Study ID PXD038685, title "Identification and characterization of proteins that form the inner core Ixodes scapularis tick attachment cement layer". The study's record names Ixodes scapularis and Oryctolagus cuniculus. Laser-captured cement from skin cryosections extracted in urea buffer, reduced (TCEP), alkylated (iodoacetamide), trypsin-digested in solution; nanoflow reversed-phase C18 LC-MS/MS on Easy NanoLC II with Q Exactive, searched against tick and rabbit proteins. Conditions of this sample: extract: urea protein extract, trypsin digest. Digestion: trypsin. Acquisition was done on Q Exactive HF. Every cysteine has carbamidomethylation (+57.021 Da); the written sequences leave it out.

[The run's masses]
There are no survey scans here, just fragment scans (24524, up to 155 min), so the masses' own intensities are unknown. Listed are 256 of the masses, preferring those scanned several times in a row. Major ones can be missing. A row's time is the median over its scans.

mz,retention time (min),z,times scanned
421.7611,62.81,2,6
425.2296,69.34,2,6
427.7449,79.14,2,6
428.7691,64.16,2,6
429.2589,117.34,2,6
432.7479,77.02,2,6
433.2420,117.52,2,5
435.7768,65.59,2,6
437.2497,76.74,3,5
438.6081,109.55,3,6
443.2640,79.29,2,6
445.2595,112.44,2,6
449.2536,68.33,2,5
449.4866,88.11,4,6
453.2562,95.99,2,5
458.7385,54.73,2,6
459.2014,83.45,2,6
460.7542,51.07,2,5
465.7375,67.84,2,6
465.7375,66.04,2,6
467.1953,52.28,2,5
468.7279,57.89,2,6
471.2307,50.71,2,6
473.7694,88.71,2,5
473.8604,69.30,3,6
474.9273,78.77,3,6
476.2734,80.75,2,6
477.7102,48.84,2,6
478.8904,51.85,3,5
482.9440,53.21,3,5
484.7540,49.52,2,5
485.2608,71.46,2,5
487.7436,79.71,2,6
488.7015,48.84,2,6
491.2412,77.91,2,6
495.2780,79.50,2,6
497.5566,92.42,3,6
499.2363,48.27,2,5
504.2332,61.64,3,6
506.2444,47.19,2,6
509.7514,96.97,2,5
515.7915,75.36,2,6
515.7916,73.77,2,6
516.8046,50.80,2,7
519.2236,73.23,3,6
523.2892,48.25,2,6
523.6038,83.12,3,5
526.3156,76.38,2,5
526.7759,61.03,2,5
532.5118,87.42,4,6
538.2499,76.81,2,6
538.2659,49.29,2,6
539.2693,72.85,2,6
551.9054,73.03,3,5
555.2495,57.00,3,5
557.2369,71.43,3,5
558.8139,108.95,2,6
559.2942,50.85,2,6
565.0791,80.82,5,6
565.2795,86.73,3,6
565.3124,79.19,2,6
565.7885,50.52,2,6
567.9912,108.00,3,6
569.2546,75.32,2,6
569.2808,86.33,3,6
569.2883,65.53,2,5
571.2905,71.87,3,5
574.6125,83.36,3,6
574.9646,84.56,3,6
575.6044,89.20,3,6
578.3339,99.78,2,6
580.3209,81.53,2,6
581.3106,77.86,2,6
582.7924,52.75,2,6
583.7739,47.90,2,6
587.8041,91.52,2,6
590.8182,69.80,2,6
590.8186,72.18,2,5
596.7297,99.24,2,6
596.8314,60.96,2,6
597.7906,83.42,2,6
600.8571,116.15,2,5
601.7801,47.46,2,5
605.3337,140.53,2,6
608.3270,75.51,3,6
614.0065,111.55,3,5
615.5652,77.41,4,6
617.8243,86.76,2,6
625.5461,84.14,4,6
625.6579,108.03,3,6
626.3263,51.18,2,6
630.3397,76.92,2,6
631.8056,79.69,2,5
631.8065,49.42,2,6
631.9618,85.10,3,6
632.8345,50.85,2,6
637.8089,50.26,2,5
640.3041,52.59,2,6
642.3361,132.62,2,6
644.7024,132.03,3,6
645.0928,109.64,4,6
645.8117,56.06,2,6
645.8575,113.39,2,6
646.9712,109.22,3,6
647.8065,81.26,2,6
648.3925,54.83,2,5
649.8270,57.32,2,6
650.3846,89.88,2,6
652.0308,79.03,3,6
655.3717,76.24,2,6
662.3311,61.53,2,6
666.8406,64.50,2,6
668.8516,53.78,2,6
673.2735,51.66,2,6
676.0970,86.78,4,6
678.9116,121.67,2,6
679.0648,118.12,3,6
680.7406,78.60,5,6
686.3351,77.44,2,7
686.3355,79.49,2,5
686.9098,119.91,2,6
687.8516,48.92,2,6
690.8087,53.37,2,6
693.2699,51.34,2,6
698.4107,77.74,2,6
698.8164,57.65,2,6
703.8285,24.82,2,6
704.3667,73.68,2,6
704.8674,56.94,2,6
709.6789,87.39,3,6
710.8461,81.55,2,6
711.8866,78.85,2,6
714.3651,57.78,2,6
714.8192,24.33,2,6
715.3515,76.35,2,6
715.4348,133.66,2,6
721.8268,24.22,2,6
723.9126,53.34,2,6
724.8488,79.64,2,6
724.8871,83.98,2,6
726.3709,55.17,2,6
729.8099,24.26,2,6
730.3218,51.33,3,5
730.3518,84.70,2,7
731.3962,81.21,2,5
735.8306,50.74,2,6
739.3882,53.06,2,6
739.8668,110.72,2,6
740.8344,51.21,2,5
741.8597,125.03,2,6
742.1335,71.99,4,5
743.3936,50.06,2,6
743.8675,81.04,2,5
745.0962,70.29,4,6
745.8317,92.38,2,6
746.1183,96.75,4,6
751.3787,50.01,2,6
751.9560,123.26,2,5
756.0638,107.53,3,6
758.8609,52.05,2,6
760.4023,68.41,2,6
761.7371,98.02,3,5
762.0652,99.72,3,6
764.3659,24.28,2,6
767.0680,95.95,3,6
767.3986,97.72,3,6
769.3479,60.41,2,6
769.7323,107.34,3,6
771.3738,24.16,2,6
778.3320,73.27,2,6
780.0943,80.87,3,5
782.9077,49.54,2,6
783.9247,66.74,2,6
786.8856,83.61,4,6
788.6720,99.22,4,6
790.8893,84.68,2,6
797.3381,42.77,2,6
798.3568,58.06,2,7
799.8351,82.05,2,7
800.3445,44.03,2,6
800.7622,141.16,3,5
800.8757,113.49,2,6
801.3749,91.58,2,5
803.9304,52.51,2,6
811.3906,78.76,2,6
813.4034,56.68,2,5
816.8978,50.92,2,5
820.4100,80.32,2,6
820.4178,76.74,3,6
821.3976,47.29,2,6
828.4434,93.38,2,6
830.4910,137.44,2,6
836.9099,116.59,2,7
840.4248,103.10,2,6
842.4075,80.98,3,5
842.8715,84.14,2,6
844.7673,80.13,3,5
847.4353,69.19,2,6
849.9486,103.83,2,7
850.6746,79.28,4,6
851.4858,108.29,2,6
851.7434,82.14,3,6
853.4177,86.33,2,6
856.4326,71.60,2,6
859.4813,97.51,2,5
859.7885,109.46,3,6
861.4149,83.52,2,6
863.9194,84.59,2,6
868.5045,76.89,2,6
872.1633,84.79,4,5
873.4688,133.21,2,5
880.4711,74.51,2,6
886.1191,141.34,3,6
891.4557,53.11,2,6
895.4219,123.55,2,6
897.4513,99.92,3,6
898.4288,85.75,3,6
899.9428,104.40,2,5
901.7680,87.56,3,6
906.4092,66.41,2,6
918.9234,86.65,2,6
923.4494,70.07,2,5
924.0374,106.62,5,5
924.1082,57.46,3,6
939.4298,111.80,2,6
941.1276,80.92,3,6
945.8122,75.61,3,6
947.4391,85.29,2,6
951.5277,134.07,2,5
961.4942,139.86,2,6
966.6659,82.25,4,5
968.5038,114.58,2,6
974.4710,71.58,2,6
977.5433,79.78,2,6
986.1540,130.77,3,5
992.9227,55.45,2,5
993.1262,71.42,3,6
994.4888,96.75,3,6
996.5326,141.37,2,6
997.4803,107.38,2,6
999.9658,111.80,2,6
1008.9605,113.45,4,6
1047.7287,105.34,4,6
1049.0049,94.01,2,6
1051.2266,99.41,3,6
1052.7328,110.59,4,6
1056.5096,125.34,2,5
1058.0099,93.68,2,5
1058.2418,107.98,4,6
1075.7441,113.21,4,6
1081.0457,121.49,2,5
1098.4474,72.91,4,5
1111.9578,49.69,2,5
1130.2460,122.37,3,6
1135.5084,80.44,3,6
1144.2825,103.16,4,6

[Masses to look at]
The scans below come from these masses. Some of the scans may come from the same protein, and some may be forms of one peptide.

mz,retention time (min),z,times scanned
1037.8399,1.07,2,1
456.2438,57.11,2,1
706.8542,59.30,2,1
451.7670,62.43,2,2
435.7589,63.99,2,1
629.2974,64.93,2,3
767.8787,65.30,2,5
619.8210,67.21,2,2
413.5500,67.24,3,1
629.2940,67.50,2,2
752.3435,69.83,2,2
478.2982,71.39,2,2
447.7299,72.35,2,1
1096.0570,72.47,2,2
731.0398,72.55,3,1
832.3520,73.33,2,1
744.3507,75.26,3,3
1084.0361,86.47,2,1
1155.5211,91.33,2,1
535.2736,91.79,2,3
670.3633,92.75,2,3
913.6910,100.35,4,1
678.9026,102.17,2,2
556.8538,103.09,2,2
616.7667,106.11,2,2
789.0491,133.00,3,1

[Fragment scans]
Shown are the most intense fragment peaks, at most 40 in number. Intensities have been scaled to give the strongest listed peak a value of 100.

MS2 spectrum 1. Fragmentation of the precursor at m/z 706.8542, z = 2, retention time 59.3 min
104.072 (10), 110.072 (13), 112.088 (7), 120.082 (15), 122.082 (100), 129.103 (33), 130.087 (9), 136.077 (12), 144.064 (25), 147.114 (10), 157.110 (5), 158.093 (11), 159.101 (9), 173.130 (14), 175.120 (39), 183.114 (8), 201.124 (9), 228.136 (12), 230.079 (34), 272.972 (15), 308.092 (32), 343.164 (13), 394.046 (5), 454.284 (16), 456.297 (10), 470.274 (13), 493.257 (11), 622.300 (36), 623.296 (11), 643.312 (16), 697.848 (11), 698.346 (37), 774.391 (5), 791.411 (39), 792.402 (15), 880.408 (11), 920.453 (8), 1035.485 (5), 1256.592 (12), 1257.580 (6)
Proposed sequence: RVSYVADENGFR - strong
Protein: Cuticular protein, putative (8028330, B7PDK2)
Peaks accounted for:
mz,ion
175.120,y(1)
493.257,y(4)
622.300,y(5)
1256.592,y(11)
791.411,b(7)
920.453,b(8)
157.110,y(1)-H2O
158.093,y(1)-NH3
774.391,b(7)-NH3
697.848,parent-H2O++
698.346,parent-NH3++
112.088,imm. R-NH3
120.082,imm. F
136.077,imm. Y

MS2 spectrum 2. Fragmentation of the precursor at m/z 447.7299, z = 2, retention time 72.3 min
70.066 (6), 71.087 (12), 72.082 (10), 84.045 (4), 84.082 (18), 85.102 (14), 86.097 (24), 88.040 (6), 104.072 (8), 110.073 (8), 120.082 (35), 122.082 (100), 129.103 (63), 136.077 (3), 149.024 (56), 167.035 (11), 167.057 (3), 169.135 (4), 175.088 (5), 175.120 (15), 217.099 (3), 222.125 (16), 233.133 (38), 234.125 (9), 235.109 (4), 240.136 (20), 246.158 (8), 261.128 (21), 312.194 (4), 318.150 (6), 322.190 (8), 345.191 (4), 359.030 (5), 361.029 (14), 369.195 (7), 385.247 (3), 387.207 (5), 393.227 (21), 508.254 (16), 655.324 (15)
Proposed sequence: (-17.03)-QKFDFAR - very strong
Protein: Hemelipoglycoprotein, putative (IscW_ISCW012423, B7QGE2)
Peaks accounted for:
mz,ion
175.120,y(1)
246.158,y(2)
393.227,y(3)
508.254,y(4)
655.324,y(5)
240.136,b(2)
387.207,b(3)
222.125,b(2)-H2O
369.195,b(3)-H2O
84.045,a(1)
84.082,imm. K-NH3
88.040,imm. D
120.082,imm. F

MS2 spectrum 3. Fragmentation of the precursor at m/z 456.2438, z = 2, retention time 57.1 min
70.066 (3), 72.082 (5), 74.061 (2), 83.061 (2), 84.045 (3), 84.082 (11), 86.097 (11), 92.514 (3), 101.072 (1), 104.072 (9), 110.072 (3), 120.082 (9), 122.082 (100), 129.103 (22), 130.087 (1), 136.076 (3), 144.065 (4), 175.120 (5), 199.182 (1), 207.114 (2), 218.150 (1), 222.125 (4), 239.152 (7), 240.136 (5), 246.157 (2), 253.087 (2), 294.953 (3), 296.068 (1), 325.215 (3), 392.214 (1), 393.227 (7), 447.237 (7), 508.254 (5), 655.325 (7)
Against scan 2, the neutral mass is about 17.03 Da heavier. The peaks in common include that scan's y(1), y(2), y(3), y(4) and y(5).
Proposed sequence: QKFDFAR - very strong
Protein: Hemelipoglycoprotein, putative (IscW_ISCW012423, B7QGE2)
Peaks accounted for:
mz,ion
175.120,y(1)
246.157,y(2)
393.227,y(3)
508.254,y(4)
655.325,y(5)
392.214,y(6)++
239.152,b(2)-H2O
240.136,b(2)-NH3
101.072,a(1)
447.237,parent-H2O++
84.045,imm. Q-NH3
84.082,imm. K-NH3
120.082,imm. F

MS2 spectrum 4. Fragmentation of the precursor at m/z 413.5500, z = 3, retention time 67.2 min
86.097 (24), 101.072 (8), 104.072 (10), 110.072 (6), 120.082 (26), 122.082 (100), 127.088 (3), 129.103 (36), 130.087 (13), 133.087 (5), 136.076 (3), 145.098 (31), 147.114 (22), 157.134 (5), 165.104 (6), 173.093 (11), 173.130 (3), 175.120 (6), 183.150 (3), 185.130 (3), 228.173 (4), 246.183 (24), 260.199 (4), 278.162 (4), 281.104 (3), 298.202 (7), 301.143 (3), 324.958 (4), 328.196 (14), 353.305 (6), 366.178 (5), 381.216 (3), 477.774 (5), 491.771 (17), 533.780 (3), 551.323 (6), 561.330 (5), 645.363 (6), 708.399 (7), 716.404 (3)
Proposed sequence: TADDKFSLDVK - very strong
Protein: Hemelipoglycoprotein, putative (IscW_ISCW012423, B7QGE2)
Peaks accounted for:
mz,ion
147.114,y(1)
246.183,y(2)
561.330,y(5)
708.399,y(6)
533.780,y(9)++
173.093,b(2)
129.103,y(1)-H2O
130.087,y(1)-NH3
228.173,y(2)-H2O
145.098,a(2)
86.097,imm. L/I
120.082,imm. F

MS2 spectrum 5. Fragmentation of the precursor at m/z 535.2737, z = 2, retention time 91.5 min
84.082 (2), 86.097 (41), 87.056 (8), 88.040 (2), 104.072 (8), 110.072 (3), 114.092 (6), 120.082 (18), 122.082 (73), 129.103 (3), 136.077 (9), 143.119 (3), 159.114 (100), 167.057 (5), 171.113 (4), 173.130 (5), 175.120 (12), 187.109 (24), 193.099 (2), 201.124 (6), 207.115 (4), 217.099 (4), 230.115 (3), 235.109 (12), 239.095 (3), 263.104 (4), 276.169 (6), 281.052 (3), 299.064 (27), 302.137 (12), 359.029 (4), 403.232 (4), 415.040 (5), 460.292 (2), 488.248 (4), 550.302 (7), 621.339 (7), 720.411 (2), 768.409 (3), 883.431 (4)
Proposed sequence: SVDFAFIDR - very strong
Protein: Hemelipoglycoprotein, putative (IscW_ISCW012423, B7QGE2)
Peaks accounted for:
mz,ion
175.120,y(1)
403.232,y(3)
550.302,y(4)
621.339,y(5)
768.409,y(6)
883.431,y(7)
187.109,b(2)
302.137,b(3)
159.114,a(2)
235.109,DF-CO internal
263.104,DF internal
86.097,imm. L/I
88.040,imm. D
120.082,imm. F

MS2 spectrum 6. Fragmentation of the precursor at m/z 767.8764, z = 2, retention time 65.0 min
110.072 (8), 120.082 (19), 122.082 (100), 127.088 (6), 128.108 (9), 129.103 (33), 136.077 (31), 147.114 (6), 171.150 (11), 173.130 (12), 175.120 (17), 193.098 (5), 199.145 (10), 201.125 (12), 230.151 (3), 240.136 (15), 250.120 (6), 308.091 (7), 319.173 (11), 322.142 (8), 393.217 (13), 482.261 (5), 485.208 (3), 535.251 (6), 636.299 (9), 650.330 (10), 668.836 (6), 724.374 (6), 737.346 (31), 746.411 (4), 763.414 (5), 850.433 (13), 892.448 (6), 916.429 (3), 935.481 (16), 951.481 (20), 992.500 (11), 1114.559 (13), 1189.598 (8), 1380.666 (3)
Proposed sequence: VTGYYTITTSEGSR - very strong
Protein: Cuticular protein, putative (8028330, B7PDK2)
Peaks accounted for:
mz,ion
175.120,y(1)
319.173,y(3)
535.251,y(5)
636.299,y(6)
737.346,y(7)
850.433,y(8)
951.481,y(9)
201.125,b(2)
240.136,b(3)-H2O
173.130,a(2)
230.151,a(3)
322.142,TGY internal
485.208,TGYY internal
136.077,imm. Y

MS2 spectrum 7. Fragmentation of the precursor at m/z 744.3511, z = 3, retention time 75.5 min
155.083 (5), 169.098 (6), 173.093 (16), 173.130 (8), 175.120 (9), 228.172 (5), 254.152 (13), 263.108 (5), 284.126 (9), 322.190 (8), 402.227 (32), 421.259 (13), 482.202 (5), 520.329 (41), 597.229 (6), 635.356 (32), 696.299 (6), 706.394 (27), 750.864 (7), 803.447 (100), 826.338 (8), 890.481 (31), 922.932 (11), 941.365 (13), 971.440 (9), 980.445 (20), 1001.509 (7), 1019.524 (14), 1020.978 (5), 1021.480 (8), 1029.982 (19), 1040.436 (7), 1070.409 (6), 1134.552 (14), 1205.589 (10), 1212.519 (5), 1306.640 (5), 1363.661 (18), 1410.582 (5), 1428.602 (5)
Proposed sequence: ATVDTNEHGTADESPADVVFR - very strong
Protein: Cuticular protein, putative (8028330, B7PDK2)
Peaks accounted for:
mz,ion
175.120,y(1)
322.190,y(2)
421.259,y(3)
520.329,y(4)
635.356,y(5)
706.394,y(6)
803.447,y(7)
402.227,y(7)++
890.481,y(8)
1019.524,y(9)
1134.552,y(10)
1205.589,y(11)
1306.640,y(12)
1363.661,y(13)
750.864,y(14)++
922.932,y(17)++
980.445,y(18)++
1029.982,y(19)++
173.093,b(2)
1212.519,b(12)
1428.602,b(14)
1001.509,y(9)-H2O
971.440,y(18)-H2O++
1020.978,y(19)-H2O++
155.083,b(2)-H2O
254.152,b(3)-H2O
1410.582,b(14)-H2O
169.098,PA internal
284.126,PAD internal
482.202,TNEH internal
1021.480,y(19)-H2O++ iso1

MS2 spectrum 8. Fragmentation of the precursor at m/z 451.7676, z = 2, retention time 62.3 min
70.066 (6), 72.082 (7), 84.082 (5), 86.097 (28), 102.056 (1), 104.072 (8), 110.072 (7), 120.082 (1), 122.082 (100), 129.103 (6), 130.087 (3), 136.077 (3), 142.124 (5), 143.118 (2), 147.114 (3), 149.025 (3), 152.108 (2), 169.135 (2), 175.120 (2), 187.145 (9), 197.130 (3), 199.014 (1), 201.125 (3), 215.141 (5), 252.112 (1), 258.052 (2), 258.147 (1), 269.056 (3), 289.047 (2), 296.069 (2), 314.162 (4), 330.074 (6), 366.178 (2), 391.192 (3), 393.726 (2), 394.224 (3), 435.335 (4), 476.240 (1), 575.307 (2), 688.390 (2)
Proposed sequence: LTLVEAEK - very strong
Protein: Hemelipoglycoprotein, putative (IscW_ISCW012423, B7QGE2)
Peaks accounted for:
mz,ion
147.114,y(1)
476.240,y(4)
575.307,y(5)
688.390,y(6)
215.141,b(2)
129.103,y(1)-H2O
130.087,y(1)-NH3
258.147,y(2)-H2O
197.130,b(2)-H2O
187.145,a(2)
72.082,imm. V
84.082,imm. K-NH3
86.097,imm. L/I
102.056,imm. E

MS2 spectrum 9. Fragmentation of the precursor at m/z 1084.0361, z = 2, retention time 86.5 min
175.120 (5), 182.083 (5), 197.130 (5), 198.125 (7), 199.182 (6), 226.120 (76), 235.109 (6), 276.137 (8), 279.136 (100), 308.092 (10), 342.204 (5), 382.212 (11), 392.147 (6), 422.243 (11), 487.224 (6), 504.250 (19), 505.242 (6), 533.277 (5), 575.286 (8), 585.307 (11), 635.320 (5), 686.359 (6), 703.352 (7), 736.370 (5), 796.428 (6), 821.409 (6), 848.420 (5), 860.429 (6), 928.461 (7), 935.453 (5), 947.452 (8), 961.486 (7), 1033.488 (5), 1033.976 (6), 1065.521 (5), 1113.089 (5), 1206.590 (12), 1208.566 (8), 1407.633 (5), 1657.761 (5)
Proposed sequence: FQPQPVYTPGVQSYAPQPY - strong
Protein: Cuticular protein, putative (8028330, B7PDK2)
Peaks accounted for:
mz,ion
182.083,y(1)
279.136,y(2)
504.250,y(4)
575.286,y(5)
1206.590,y(11)
276.137,b(2)
860.429,b(7)
961.486,b(8)
487.224,y(4)-NH3
382.212,PGVQ internal
422.243,PQPV internal
585.307,PQPVY internal
686.359,PQPVYT internal

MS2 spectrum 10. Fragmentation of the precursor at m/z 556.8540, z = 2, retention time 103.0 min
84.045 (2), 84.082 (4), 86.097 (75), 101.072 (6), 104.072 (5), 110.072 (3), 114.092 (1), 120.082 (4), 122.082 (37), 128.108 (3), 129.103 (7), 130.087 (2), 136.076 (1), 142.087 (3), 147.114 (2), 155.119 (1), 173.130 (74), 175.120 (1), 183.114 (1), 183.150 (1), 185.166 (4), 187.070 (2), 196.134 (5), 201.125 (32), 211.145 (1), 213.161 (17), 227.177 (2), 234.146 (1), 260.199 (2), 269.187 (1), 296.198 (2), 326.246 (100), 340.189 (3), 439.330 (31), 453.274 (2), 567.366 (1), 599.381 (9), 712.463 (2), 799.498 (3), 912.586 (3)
Proposed sequence: TVLSLPLELK - very strong
Protein: Hemelipoglycoprotein, putative (IscW_ISCW012423, B7QGE2)
Peaks accounted for:
mz,ion
147.114,y(1)
260.199,y(2)
599.381,y(5)
712.463,y(6)
799.498,y(7)
912.586,y(8)
201.125,b(2)
129.103,y(1)-H2O
130.087,y(1)-NH3
183.114,b(2)-H2O
296.198,b(3)-H2O
173.130,a(2)
183.150,LP-CO internal
185.166,VL-CO internal
211.145,LP internal
213.161,VL internal
340.189,PLE internal
453.274,LPLE internal
84.045,imm. E-H2O
84.082,imm. K-NH3
86.097,imm. L/I

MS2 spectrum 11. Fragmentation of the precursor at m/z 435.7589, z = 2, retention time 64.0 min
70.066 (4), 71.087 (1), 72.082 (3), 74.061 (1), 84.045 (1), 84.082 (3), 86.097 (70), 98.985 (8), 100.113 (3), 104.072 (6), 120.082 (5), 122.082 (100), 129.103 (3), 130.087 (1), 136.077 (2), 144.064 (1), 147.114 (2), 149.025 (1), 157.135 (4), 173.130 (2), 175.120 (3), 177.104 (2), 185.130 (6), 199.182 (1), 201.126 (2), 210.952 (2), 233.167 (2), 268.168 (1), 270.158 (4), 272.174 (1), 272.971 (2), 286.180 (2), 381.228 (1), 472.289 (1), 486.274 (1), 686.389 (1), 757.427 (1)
Proposed sequence: LADVLSPR - strong
Protein: Rho guanine nucleotide exchange factor 17 (ARHGEF17, U3KM79, Oryctolagus cuniculus)
Peaks accounted for:
mz,ion
175.120,y(1)
272.174,y(2)
472.289,y(4)
686.389,y(6)
757.427,y(7)
185.130,b(2)
157.135,a(2)
70.066,imm. P
72.082,imm. V
86.097,imm. L/I

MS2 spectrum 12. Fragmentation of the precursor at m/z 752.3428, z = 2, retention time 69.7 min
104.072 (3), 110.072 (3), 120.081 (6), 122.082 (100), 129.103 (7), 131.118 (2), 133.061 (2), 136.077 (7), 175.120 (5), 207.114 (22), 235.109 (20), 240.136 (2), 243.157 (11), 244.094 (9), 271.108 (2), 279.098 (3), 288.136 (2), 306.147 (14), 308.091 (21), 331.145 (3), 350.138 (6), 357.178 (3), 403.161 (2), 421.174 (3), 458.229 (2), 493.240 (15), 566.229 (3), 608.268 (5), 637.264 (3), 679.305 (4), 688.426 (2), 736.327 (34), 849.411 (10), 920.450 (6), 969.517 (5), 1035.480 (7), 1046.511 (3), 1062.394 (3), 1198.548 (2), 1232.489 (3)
Proposed sequence: SFAYDAIGADGSSSR - very strong
Protein: Cuticular protein, putative (8028330, B7PDK2)
Peaks accounted for:
mz,ion
175.120,y(1)
493.240,y(5)
608.268,y(6)
679.305,y(7)
736.327,y(8)
849.411,y(9)
920.450,y(10)
1035.480,y(11)
1198.548,y(12)
235.109,b(2)
306.147,b(3)
288.136,b(3)-H2O
566.229,b(5)-H2O
637.264,b(6)-H2O
207.114,a(2)
244.094,GAD internal
279.098,YD internal
350.138,AYD internal
357.178,DAIG internal
421.174,AYDA internal
120.081,imm. F
136.077,imm. Y

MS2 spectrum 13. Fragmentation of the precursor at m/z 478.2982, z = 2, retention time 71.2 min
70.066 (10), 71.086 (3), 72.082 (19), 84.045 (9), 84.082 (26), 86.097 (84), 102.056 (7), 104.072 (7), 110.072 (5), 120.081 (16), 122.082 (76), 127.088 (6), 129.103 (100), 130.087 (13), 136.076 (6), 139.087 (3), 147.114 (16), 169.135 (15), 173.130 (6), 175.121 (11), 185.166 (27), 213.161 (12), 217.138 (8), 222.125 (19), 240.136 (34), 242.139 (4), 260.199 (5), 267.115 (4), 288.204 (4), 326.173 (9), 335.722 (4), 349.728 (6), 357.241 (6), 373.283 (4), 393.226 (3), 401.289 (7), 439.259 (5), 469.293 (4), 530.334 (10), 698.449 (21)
Proposed sequence: KIPEDILK - very weak
Protein: Golgi-resident adenosine 3',5'-bisphosphate 3'-phosphatase (BPNT2, A0A5F9C5H8, Oryctolagus cuniculus), if the peptide is right
Peaks accounted for:
mz,ion
147.114,y(1)
260.199,y(2)
373.283,y(3)
129.103,y(1)-H2O
130.087,y(1)-NH3
469.293,parent-H2O++
70.066,imm. P
84.045,imm. E-H2O
84.082,imm. K-NH3
86.097,imm. L/I
102.056,imm. E

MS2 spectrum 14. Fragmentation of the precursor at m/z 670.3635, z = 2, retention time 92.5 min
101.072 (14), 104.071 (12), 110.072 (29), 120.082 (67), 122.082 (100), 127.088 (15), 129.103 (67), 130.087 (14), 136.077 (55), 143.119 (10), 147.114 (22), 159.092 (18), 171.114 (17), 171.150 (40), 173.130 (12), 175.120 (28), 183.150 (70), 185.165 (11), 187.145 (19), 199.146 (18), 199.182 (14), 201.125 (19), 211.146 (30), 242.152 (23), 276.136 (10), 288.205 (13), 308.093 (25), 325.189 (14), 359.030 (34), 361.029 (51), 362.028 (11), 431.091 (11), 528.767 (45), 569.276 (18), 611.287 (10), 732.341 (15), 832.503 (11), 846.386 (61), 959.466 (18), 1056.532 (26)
Proposed sequence: LGIPLNYYCVK - very strong
Protein: Hemelipoglycoprotein, putative (IscW_ISCW012423, B7QGE2)
Peaks accounted for:
mz,ion
147.114,y(1)
569.276,y(4)
732.341,y(5)
846.386,y(6)
959.466,y(7)
1056.532,y(8)
528.767,y(8)++
171.114,b(2)
129.103,y(1)-H2O
130.087,y(1)-NH3
143.119,a(2)
325.189,PLN internal
136.077,imm. Y

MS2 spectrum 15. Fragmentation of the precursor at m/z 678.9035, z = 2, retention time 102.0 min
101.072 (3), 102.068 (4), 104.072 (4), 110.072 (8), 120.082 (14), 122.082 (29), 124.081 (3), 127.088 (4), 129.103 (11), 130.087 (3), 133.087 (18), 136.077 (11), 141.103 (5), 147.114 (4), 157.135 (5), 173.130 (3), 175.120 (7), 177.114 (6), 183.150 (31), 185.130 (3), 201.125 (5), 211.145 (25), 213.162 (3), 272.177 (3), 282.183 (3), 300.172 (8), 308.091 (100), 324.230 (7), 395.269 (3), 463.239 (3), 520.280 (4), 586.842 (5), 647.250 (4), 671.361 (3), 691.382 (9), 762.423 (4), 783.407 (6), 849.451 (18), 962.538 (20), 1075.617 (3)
Proposed sequence: LAPLLSAGWTTVK - very strong
Protein: 4a-hydroxytetrahydrobiopterin dehydratase (IscW_ISCW003221, B7P7V8)
Peaks accounted for:
mz,ion
147.114,y(1)
691.382,y(6)
762.423,y(7)
849.451,y(8)
962.538,y(9)
1075.617,y(10)
586.842,y(11)++
185.130,b(2)
282.183,b(3)
395.269,b(4)
129.103,y(1)-H2O
130.087,y(1)-NH3
157.135,a(2)

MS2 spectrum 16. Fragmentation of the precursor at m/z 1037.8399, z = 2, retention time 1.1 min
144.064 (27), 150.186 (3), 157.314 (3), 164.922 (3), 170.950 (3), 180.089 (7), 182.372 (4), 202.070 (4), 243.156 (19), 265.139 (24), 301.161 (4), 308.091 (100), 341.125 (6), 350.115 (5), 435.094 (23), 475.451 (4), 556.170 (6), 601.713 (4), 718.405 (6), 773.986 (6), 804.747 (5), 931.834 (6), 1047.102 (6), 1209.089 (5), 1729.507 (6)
Proposed sequence: not identified

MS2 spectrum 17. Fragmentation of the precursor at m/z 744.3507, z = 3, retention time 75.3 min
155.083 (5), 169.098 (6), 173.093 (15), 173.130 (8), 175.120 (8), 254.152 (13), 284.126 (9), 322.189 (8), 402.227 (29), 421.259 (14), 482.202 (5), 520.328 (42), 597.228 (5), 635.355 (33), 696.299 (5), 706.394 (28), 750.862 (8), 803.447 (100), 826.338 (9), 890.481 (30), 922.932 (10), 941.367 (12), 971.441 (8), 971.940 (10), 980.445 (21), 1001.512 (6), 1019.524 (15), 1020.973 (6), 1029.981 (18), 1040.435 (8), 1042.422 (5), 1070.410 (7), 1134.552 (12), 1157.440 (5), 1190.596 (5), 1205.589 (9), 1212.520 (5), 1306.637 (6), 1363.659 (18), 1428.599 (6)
The same precursor as scan 7 and at about the same time. Recurring here: that scan's y(10), y(11), y(12), y(13), y(14)++, y(17)++, y(18)++ and y(19)++.
Proposed sequence: ATVDTNEHGTADESPADVVFR - very strong
Protein: Cuticular protein, putative (8028330, B7PDK2)
Peaks accounted for:
mz,ion
175.120,y(1)
322.189,y(2)
421.259,y(3)
520.328,y(4)
635.355,y(5)
706.394,y(6)
803.447,y(7)
402.227,y(7)++
890.481,y(8)
1019.524,y(9)
1134.552,y(10)
1205.589,y(11)
1306.637,y(12)
1363.659,y(13)
750.862,y(14)++
922.932,y(17)++
980.445,y(18)++
1029.981,y(19)++
173.093,b(2)
1212.520,b(12)
1428.599,b(14)
1001.512,y(9)-H2O
971.441,y(18)-H2O++
971.940,y(18)-NH3++
1020.973,y(19)-H2O++
155.083,b(2)-H2O
254.152,b(3)-H2O
169.098,PA internal
284.126,PAD internal
482.202,TNEH internal

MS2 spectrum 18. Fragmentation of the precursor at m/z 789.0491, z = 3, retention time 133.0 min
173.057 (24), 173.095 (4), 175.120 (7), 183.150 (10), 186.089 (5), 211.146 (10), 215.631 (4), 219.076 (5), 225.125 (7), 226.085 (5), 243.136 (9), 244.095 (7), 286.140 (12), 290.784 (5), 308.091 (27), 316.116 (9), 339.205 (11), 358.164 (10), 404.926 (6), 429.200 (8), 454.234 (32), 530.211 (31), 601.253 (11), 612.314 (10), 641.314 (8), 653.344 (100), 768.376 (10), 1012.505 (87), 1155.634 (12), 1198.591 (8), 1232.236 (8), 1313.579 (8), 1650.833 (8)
Proposed sequence: (+43.01)-EIEDALPIQDWPFDPFYAR - strong
Protein: Hemelipoglycoprotein, putative (IscW_ISCW012423, B7QGE2)
Peaks accounted for:
mz,ion
175.120,y(1)
653.344,y(5)
768.376,y(6)
1012.505,y(8)
1198.591,y(9)
1313.579,y(10)
173.057,b(1)
286.140,b(2)
530.211,b(4)
601.253,b(5)
183.150,LP-CO internal
211.146,LP internal
225.125,IE-H2O internal
243.136,IE internal
244.095,QD internal
316.116,EDA internal
339.205,PIQ internal
358.164,IED internal
429.200,IEDA internal
454.234,PIQD internal

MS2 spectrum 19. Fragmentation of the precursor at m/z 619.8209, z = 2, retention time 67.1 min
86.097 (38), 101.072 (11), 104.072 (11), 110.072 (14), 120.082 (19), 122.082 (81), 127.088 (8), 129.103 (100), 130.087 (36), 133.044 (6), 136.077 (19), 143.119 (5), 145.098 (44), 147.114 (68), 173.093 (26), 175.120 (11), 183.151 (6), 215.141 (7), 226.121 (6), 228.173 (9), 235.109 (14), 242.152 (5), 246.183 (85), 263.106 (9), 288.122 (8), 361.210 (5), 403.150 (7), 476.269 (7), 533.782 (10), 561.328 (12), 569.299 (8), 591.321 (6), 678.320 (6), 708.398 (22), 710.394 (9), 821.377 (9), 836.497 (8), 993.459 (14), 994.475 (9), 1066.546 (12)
Same neutral mass as scan 4, at another charge and at about the same time. Shared peaks include scan 4's b(2), y(1), y(2), y(5), y(6) and y(9)++.
Proposed sequence: TADDKFSLDVK - very strong
Protein: Hemelipoglycoprotein, putative (IscW_ISCW012423, B7QGE2)
Peaks accounted for:
mz,ion
147.114,y(1)
246.183,y(2)
361.210,y(3)
561.328,y(5)
708.398,y(6)
836.497,y(7)
476.269,y(8)++
1066.546,y(9)
533.782,y(9)++
569.299,y(10)++
173.093,b(2)
288.122,b(3)
403.150,b(4)
678.320,b(6)
993.459,b(9)
129.103,y(1)-H2O
130.087,y(1)-NH3
228.173,y(2)-H2O
145.098,a(2)
235.109,FS internal
86.097,imm. L/I
120.082,imm. F

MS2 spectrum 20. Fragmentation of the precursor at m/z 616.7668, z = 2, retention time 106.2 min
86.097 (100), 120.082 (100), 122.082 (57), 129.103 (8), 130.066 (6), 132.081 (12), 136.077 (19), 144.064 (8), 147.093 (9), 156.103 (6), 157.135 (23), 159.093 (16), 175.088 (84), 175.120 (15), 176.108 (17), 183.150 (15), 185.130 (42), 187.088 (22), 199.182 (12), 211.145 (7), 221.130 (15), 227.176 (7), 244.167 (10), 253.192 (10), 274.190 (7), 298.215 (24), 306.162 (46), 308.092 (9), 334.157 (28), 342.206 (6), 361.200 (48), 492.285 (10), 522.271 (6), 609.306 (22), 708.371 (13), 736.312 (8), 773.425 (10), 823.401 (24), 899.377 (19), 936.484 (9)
Proposed sequence: FWYEMDWR - very strong
Protein: Hemelipoglycoprotein, putative (IscW_ISCW012423, B7QGE2)
Peaks accounted for:
mz,ion
175.120,y(1)
361.200,y(2)
736.312,y(5)
899.377,y(6)
334.157,b(2)
306.162,a(2)
120.082,imm. F
136.077,imm. Y
159.093,imm. W

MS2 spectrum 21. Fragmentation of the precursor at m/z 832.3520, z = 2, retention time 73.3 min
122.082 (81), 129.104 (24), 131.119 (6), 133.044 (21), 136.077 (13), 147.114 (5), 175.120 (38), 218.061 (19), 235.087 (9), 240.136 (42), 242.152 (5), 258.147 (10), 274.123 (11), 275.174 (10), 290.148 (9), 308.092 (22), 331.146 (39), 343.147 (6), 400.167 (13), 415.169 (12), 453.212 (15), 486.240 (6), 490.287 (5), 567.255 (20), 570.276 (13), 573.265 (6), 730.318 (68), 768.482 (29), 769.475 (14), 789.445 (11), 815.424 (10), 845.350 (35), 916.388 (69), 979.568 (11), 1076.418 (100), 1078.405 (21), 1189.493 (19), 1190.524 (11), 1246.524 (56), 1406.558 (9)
Proposed sequence: GSLCGLCADYNYDR - very strong
Protein: Hemelipoglycoprotein, putative (IscW_ISCW012423, B7QGE2)
Peaks accounted for:
mz,ion
175.120,y(1)
290.148,y(2)
453.212,y(3)
567.255,y(4)
730.318,y(5)
845.350,y(6)
916.388,y(7)
1076.418,y(8)
1189.493,y(9)
1246.524,y(10)
1406.558,y(11)
258.147,b(3)
240.136,b(3)-H2O
400.167,b(4)-H2O
570.276,b(6)-H2O
218.061,CG internal
274.123,LC internal
331.146,LCG internal
133.044,imm. C(cam)
136.077,imm. Y

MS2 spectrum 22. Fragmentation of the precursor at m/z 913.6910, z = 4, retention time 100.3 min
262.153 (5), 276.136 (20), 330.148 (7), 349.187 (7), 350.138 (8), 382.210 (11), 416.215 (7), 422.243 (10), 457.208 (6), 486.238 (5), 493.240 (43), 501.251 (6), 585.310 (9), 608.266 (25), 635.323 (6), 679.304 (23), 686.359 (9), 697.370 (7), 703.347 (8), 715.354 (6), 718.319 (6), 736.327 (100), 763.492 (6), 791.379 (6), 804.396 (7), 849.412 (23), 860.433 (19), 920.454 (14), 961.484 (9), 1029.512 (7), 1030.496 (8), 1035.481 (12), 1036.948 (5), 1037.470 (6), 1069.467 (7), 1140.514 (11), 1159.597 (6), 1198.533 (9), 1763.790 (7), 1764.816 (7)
Relative to scan 9, this peptide measures about 1484.68 Da heavier. Recurring here: that scan's b(2), b(7) and b(8). Shifted by that mass: scan 9's y(2) to 1763.790 (y(17) here).
Proposed sequence: FQPQPVYTPGVQSYAPQPYSFAYDAIGADGSSSR - strong
Protein: Cuticular protein, putative (8028330, B7PDK2)
Peaks accounted for:
mz,ion
262.153,y(2)
349.187,y(3)
493.240,y(5)
608.266,y(6)
679.304,y(7)
736.327,y(8)
849.412,y(9)
920.454,y(10)
1035.481,y(11)
1198.533,y(12)
1763.790,y(17)
276.136,b(2)
501.251,b(4)
697.370,b(6)
860.433,b(7)
961.484,b(8)
718.319,y(8)-H2O
350.138,AYD internal
382.210,PGVQ internal
422.243,PQPV internal
486.238,PQPY internal
585.310,PQPVY internal
686.359,PQPVYT internal

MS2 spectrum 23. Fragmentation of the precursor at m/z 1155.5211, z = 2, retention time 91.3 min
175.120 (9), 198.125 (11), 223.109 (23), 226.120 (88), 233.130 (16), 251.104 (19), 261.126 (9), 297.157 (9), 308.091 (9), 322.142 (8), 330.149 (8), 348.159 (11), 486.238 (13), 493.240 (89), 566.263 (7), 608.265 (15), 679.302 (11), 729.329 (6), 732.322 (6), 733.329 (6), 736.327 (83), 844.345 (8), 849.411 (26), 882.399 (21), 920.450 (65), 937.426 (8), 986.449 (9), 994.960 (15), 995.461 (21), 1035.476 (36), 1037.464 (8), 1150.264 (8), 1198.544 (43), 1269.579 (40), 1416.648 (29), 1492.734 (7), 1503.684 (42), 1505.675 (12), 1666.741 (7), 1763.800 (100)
Compared with scan 12, the neutral mass is about 806.36 Da heavier. The peaks in common include scan 12's y(5), y(6), y(7), y(8), y(9), y(10), y(11) and y(12).
Proposed sequence: SYAPQPYSFAYDAIGADGSSSR - strong
Protein: Cuticular protein, putative (8028330, B7PDK2)
Peaks accounted for:
mz,ion
175.120,y(1)
493.240,y(5)
608.265,y(6)
679.302,y(7)
736.327,y(8)
849.411,y(9)
920.450,y(10)
1035.476,y(11)
1198.544,y(12)
1269.579,y(13)
1416.648,y(14)
1503.684,y(15)
1666.741,y(16)
1763.800,y(17)
882.399,y(17)++
994.960,y(19)++
251.104,b(2)
322.142,b(3)
937.426,y(18)-H2O++
986.449,y(19)-NH3++
223.109,a(2)
198.125,PQ-CO internal
226.120,PQ internal
233.130,PY-CO internal
261.126,PY internal
297.157,APQ internal
330.149,PYS-H2O internal
348.159,PYS internal
486.238,PQPY internal
566.263,PYSFA internal
729.329,PYSFAY internal
995.461,y(19)++ iso1

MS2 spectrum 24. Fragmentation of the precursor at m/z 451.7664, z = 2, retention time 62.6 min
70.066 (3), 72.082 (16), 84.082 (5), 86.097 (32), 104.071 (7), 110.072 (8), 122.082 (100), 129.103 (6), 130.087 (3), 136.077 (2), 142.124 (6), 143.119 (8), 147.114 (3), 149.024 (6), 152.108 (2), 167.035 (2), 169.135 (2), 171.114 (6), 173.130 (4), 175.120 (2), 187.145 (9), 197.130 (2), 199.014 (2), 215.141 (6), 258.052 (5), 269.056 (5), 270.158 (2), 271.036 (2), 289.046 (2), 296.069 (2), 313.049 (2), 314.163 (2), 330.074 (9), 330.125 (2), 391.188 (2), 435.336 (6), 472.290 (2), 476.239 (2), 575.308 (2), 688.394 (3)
Same precursor as scan 8 and at about the same time. Recurring here: that scan's b(2), y(1), y(4), y(5) and y(6).
Proposed sequence: LTLVEAEK - very strong
Protein: Hemelipoglycoprotein, putative (IscW_ISCW012423, B7QGE2)
Peaks accounted for:
mz,ion
147.114,y(1)
476.239,y(4)
575.308,y(5)
688.394,y(6)
215.141,b(2)
129.103,y(1)-H2O
130.087,y(1)-NH3
197.130,b(2)-H2O
187.145,a(2)
72.082,imm. V
84.082,imm. K-NH3
86.097,imm. L/I

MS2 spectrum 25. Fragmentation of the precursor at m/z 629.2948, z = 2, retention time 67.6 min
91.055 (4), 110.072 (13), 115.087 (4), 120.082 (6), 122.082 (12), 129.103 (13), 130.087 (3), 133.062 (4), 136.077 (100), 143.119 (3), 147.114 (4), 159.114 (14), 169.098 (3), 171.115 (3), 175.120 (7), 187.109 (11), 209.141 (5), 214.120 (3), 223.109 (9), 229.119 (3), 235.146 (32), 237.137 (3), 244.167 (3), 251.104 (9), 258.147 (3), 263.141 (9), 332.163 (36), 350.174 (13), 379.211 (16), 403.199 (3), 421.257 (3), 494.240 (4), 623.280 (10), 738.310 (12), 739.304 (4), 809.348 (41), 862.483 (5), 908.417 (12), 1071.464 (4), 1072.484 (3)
Proposed sequence: VSYVADEN(+0.98)GFR - very strong
Protein: Cuticular protein, putative (8028330, B7PDK2)
Peaks accounted for:
mz,ion
175.120,y(1)
379.211,y(3)
494.240,y(4)
623.280,y(5)
738.310,y(6)
809.348,y(7)
908.417,y(8)
187.109,b(2)
350.174,b(3)
169.098,b(2)-H2O
332.163,b(3)-H2O
159.114,a(2)
143.119,VA-CO internal
171.115,VA internal
223.109,SY-CO internal
235.146,YV-CO internal
251.104,SY internal
263.141,YV internal
120.082,imm. F
136.077,imm. Y

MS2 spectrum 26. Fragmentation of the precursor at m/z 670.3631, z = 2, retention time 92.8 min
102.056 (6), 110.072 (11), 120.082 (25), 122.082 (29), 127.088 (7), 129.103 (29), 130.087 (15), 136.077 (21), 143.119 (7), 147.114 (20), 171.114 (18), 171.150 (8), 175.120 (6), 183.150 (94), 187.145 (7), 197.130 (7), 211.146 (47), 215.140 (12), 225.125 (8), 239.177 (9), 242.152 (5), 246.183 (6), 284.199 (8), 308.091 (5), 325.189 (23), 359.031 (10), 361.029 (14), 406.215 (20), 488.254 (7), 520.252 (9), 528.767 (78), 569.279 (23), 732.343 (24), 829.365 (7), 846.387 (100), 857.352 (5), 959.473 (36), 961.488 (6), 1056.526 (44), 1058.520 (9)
Same precursor as scan 14 and at about the same time. Recurring here: that scan's b(2), y(1), y(4), y(5), y(6), y(7), y(8) and y(8)++.
Proposed sequence: LGIPLNYYCVK - very strong
Protein: Hemelipoglycoprotein, putative (IscW_ISCW012423, B7QGE2)
Peaks accounted for:
mz,ion
147.114,y(1)
246.183,y(2)
406.215,y(3)
569.279,y(4)
732.343,y(5)
846.387,y(6)
959.473,y(7)
1056.526,y(8)
528.767,y(8)++
171.114,b(2)
284.199,b(3)
129.103,y(1)-H2O
130.087,y(1)-NH3
829.365,y(6)-NH3
520.252,y(8)-NH3++
143.119,a(2)
183.150,IP-CO internal
211.146,IP internal
325.189,PLN internal
488.254,PLNY internal
136.077,imm. Y

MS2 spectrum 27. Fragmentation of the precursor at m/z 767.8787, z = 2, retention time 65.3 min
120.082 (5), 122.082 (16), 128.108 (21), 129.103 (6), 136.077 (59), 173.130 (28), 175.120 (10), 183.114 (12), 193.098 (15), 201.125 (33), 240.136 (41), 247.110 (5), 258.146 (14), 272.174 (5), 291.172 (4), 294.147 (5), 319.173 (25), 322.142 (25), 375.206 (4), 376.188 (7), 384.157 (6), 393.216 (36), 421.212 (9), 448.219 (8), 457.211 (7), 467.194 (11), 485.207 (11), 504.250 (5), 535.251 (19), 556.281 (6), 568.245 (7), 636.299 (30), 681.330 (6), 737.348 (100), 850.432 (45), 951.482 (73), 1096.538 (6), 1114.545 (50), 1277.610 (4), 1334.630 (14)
The same precursor as scan 6 and at about the same time. The peaks in common include scan 6's b(2), y(1), y(3), y(5), y(6), y(7), y(8) and y(9).
Proposed sequence: VTGYYTITTSEGSR - very strong
Protein: Cuticular protein, putative (8028330, B7PDK2)
Peaks accounted for:
mz,ion
175.120,y(1)
319.173,y(3)
448.219,y(4)
535.251,y(5)
636.299,y(6)
737.348,y(7)
850.432,y(8)
951.482,y(9)
1114.545,y(10)
1277.610,y(11)
1334.630,y(12)
201.125,b(2)
258.146,b(3)
421.212,b(4)
1096.538,y(10)-H2O
183.114,b(2)-H2O
240.136,b(3)-H2O
173.130,a(2)
393.216,a(4)
322.142,TGY internal
384.157,GYY internal
485.207,TGYY internal
136.077,imm. Y

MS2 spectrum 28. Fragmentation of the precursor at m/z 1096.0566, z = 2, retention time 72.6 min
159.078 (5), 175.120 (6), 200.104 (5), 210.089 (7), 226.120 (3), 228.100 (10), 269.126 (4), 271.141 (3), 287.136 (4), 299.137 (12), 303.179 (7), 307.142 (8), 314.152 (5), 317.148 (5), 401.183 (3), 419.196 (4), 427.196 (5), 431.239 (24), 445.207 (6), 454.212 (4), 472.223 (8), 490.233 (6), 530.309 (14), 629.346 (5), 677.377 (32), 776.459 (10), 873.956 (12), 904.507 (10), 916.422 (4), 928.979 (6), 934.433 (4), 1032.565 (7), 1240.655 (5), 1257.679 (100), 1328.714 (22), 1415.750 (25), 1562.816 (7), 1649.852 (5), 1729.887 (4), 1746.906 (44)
Proposed sequence: ASSAQPSFSAPQQQVFVQQR - very strong
Protein: Cuticular protein, putative (8028330, B7PDK2)
Peaks accounted for:
mz,ion
175.120,y(1)
303.179,y(2)
431.239,y(3)
530.309,y(4)
677.377,y(5)
904.507,y(7)
1032.565,y(8)
1257.679,y(10)
629.346,y(10)++
1328.714,y(11)
1415.750,y(12)
1562.816,y(13)
1649.852,y(14)
1746.906,y(15)
873.956,y(15)++
159.078,b(2)
317.148,b(4)
445.207,b(5)
934.433,b(10)
1240.655,y(10)-NH3
1729.887,y(15)-NH3
928.979,y(16)-H2O++
228.100,b(3)-H2O
299.137,b(4)-H2O
427.196,b(5)-H2O
916.422,b(10)-H2O
200.104,AQ internal
226.120,QP internal
269.126,SAQ-H2O internal
287.136,SAQ internal
419.196,PSFS internal
490.233,PSFSA internal

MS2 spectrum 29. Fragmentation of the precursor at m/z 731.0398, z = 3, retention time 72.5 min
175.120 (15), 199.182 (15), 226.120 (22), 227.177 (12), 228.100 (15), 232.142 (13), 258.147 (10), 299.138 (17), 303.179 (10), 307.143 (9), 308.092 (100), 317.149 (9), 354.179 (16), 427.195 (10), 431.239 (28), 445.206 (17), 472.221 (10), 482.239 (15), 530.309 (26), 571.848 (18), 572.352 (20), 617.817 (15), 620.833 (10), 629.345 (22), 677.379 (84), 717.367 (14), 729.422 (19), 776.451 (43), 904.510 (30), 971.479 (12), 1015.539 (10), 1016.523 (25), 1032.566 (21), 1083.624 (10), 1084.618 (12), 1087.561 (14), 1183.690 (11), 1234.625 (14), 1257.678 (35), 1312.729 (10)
The same neutral mass as scan 28, in a different charge state and at about the same time. Shared peaks include scan 28's y(2), y(3), y(4), y(5), y(7), y(8), y(10) and y(10)++.
Proposed sequence: ASSAQPSFSAPQQQVFVQQR - very strong
Protein: Cuticular protein, putative (8028330, B7PDK2)
Peaks accounted for:
mz,ion
175.120,y(1)
303.179,y(2)
431.239,y(3)
530.309,y(4)
677.379,y(5)
776.451,y(6)
904.510,y(7)
1032.566,y(8)
1257.678,y(10)
629.345,y(10)++
317.149,b(4)
445.206,b(5)
1015.539,y(8)-NH3
620.833,y(10)-NH3++
228.100,b(3)-H2O
299.138,b(4)-H2O
427.195,b(5)-H2O
226.120,QP internal
354.179,PQQ internal
482.239,PQQQ internal

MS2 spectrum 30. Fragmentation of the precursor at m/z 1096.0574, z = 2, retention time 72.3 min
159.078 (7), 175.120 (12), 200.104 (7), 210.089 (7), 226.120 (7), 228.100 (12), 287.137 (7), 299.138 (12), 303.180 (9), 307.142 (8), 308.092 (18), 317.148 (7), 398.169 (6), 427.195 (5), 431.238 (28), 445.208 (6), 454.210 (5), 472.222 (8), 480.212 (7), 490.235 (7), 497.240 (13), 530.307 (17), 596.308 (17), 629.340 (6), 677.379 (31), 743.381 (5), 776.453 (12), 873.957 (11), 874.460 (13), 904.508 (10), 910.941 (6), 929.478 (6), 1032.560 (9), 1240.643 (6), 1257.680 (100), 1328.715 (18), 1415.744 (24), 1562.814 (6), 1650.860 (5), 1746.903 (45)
The same precursor as scan 28 and at about the same time. The peaks in common include scan 28's y(8), y(10), y(10)++, y(11), y(12), y(13), y(15) and y(15)++.
Proposed sequence: ASSAQPSFSAPQQQVFVQQR - very strong
Protein: Cuticular protein, putative (8028330, B7PDK2)
Peaks accounted for:
mz,ion
175.120,y(1)
303.180,y(2)
431.238,y(3)
530.307,y(4)
677.379,y(5)
776.453,y(6)
904.508,y(7)
1032.560,y(8)
1257.680,y(10)
629.340,y(10)++
1328.715,y(11)
1415.744,y(12)
1562.814,y(13)
1746.903,y(15)
873.957,y(15)++
159.078,b(2)
317.148,b(4)
445.208,b(5)
1240.643,y(10)-NH3
929.478,y(16)-NH3++
228.100,b(3)-H2O
299.138,b(4)-H2O
427.195,b(5)-H2O
200.104,AQ internal
226.120,QP internal
287.137,SAQ internal
490.235,PSFSA internal
874.460,y(15)++ iso1

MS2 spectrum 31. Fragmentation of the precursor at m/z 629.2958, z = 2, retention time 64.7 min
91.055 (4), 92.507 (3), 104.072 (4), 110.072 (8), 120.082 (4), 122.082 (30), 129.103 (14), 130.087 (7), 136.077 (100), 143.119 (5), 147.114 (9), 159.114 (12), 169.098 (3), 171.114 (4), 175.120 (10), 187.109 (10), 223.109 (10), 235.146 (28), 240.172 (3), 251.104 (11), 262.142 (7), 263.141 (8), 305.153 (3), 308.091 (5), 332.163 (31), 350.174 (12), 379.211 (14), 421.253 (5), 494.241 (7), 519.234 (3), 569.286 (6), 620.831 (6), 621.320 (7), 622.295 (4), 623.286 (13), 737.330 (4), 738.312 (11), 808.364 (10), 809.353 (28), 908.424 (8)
Same precursor as scan 25, but 3 min earlier. Shared peaks include scan 25's b(3), y(1), y(3), y(4), y(5), y(6), y(7) and y(8).
Proposed sequence: VSYVADEN(+0.98)GFR - very strong
Protein: Cuticular protein, putative (8028330, B7PDK2)
Peaks accounted for:
mz,ion
175.120,y(1)
379.211,y(3)
494.241,y(4)
623.286,y(5)
738.312,y(6)
809.353,y(7)
908.424,y(8)
187.109,b(2)
350.174,b(3)
169.098,b(2)-H2O
332.163,b(3)-H2O
159.114,a(2)
143.119,VA-CO internal
171.114,VA internal
223.109,SY-CO internal
235.146,YV-CO internal
251.104,SY internal
263.141,YV internal
120.082,imm. F
136.077,imm. Y

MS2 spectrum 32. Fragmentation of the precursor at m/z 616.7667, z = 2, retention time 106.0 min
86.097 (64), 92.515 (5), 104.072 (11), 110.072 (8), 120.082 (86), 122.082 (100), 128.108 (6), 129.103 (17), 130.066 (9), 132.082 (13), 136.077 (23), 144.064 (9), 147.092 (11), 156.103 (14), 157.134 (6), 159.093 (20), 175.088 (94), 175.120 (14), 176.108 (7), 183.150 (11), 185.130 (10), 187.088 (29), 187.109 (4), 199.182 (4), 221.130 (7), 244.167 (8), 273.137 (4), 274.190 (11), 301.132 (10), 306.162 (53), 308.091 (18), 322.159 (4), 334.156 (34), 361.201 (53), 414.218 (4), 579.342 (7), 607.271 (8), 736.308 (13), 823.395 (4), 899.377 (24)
The same precursor as scan 20 and at about the same time. Recurring here: that scan's b(2), y(1), y(2), y(5) and y(6).
Proposed sequence: FWYEMDWR - very strong
Protein: Hemelipoglycoprotein, putative (IscW_ISCW012423, B7QGE2)
Peaks accounted for:
mz,ion
175.120,y(1)
361.201,y(2)
607.271,y(4)
736.308,y(5)
899.377,y(6)
334.156,b(2)
306.162,a(2)
120.082,imm. F
136.077,imm. Y
159.093,imm. W

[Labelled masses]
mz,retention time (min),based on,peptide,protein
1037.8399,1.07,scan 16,unknown,-
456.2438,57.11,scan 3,QKFDFAR,"Hemelipoglycoprotein, putative (B7QGE2)"
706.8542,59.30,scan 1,RVSYVADENGFR,"Cuticular protein, putative (B7PDK2)"
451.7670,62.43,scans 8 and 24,LTLVEAEK,"Hemelipoglycoprotein, putative (B7QGE2)"
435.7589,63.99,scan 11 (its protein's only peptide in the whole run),LADVLSPR,ARHGEF17 (rests on one peptide)
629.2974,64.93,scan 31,VSYVADEN(+0.98)GFR,"Cuticular protein, putative (B7PDK2)"
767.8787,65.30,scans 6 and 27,VTGYYTITTSEGSR,"Cuticular protein, putative (B7PDK2)"
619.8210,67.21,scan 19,TADDKFSLDVK,"Hemelipoglycoprotein, putative (B7QGE2)"
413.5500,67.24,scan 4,TADDKFSLDVK,"Hemelipoglycoprotein, putative (B7QGE2)"
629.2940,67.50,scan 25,VSYVADEN(+0.98)GFR,"Cuticular protein, putative (B7PDK2)"
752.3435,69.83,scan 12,SFAYDAIGADGSSSR,"Cuticular protein, putative (B7PDK2)"
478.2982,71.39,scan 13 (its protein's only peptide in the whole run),KIPEDILK (only a guess),"BPNT2, if the peptide is right (rests on one peptide)"
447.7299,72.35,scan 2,(-17.03)-QKFDFAR,"Hemelipoglycoprotein, putative (B7QGE2)"
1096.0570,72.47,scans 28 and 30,ASSAQPSFSAPQQQVFVQQR,"Cuticular protein, putative (B7PDK2)"
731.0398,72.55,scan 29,ASSAQPSFSAPQQQVFVQQR,"Cuticular protein, putative (B7PDK2)"
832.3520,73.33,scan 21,GSLCGLCADYNYDR,"Hemelipoglycoprotein, putative (B7QGE2)"
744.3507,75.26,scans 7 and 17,ATVDTNEHGTADESPADVVFR,"Cuticular protein, putative (B7PDK2)"
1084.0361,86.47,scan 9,FQPQPVYTPGVQSYAPQPY,"Cuticular protein, putative (B7PDK2)"
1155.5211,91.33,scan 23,SYAPQPYSFAYDAIGADGSSSR,"Cuticular protein, putative (B7PDK2)"
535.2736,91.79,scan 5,SVDFAFIDR,"Hemelipoglycoprotein, putative (B7QGE2)"
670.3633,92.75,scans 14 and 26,LGIPLNYYCVK,"Hemelipoglycoprotein, putative (B7QGE2)"
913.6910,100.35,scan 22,FQPQPVYTPGVQSYAPQPYSFAYDAIGADGSSSR,"Cuticular protein, putative (B7PDK2)"
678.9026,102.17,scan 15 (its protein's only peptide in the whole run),LAPLLSAGWTTVK,4a-hydroxytetrahydrobiopterin dehydratase (B7P7V8) (rests on one peptide)
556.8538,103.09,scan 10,TVLSLPLELK,"Hemelipoglycoprotein, putative (B7QGE2)"
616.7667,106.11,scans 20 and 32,FWYEMDWR,"Hemelipoglycoprotein, putative (B7QGE2)"
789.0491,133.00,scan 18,(+43.01)-EIEDALPIQDWPFDPFYAR,"Hemelipoglycoprotein, putative (B7QGE2)"

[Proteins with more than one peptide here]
- Scans 1, 6, 7, 9, 12, 17, 22, 23, 25, 27, 28, 29, 30 and 31: 9 peptides of Cuticular protein, putative (8028330, B7PDK2). These scans cover residues 32-65, 75-88, 90-122 and 136-155 of its 161 residues.
- Scans 2, 3, 4, 5, 8, 10, 14, 18, 19, 20, 21, 24, 26 and 32: 9 peptides of Hemelipoglycoprotein, putative (IscW_ISCW012423, B7QGE2). These scans cover residues 566-584, 654-680, 712-721, 817-824, 843-850, 925-935 and 1066-1079 of its 1111 residues.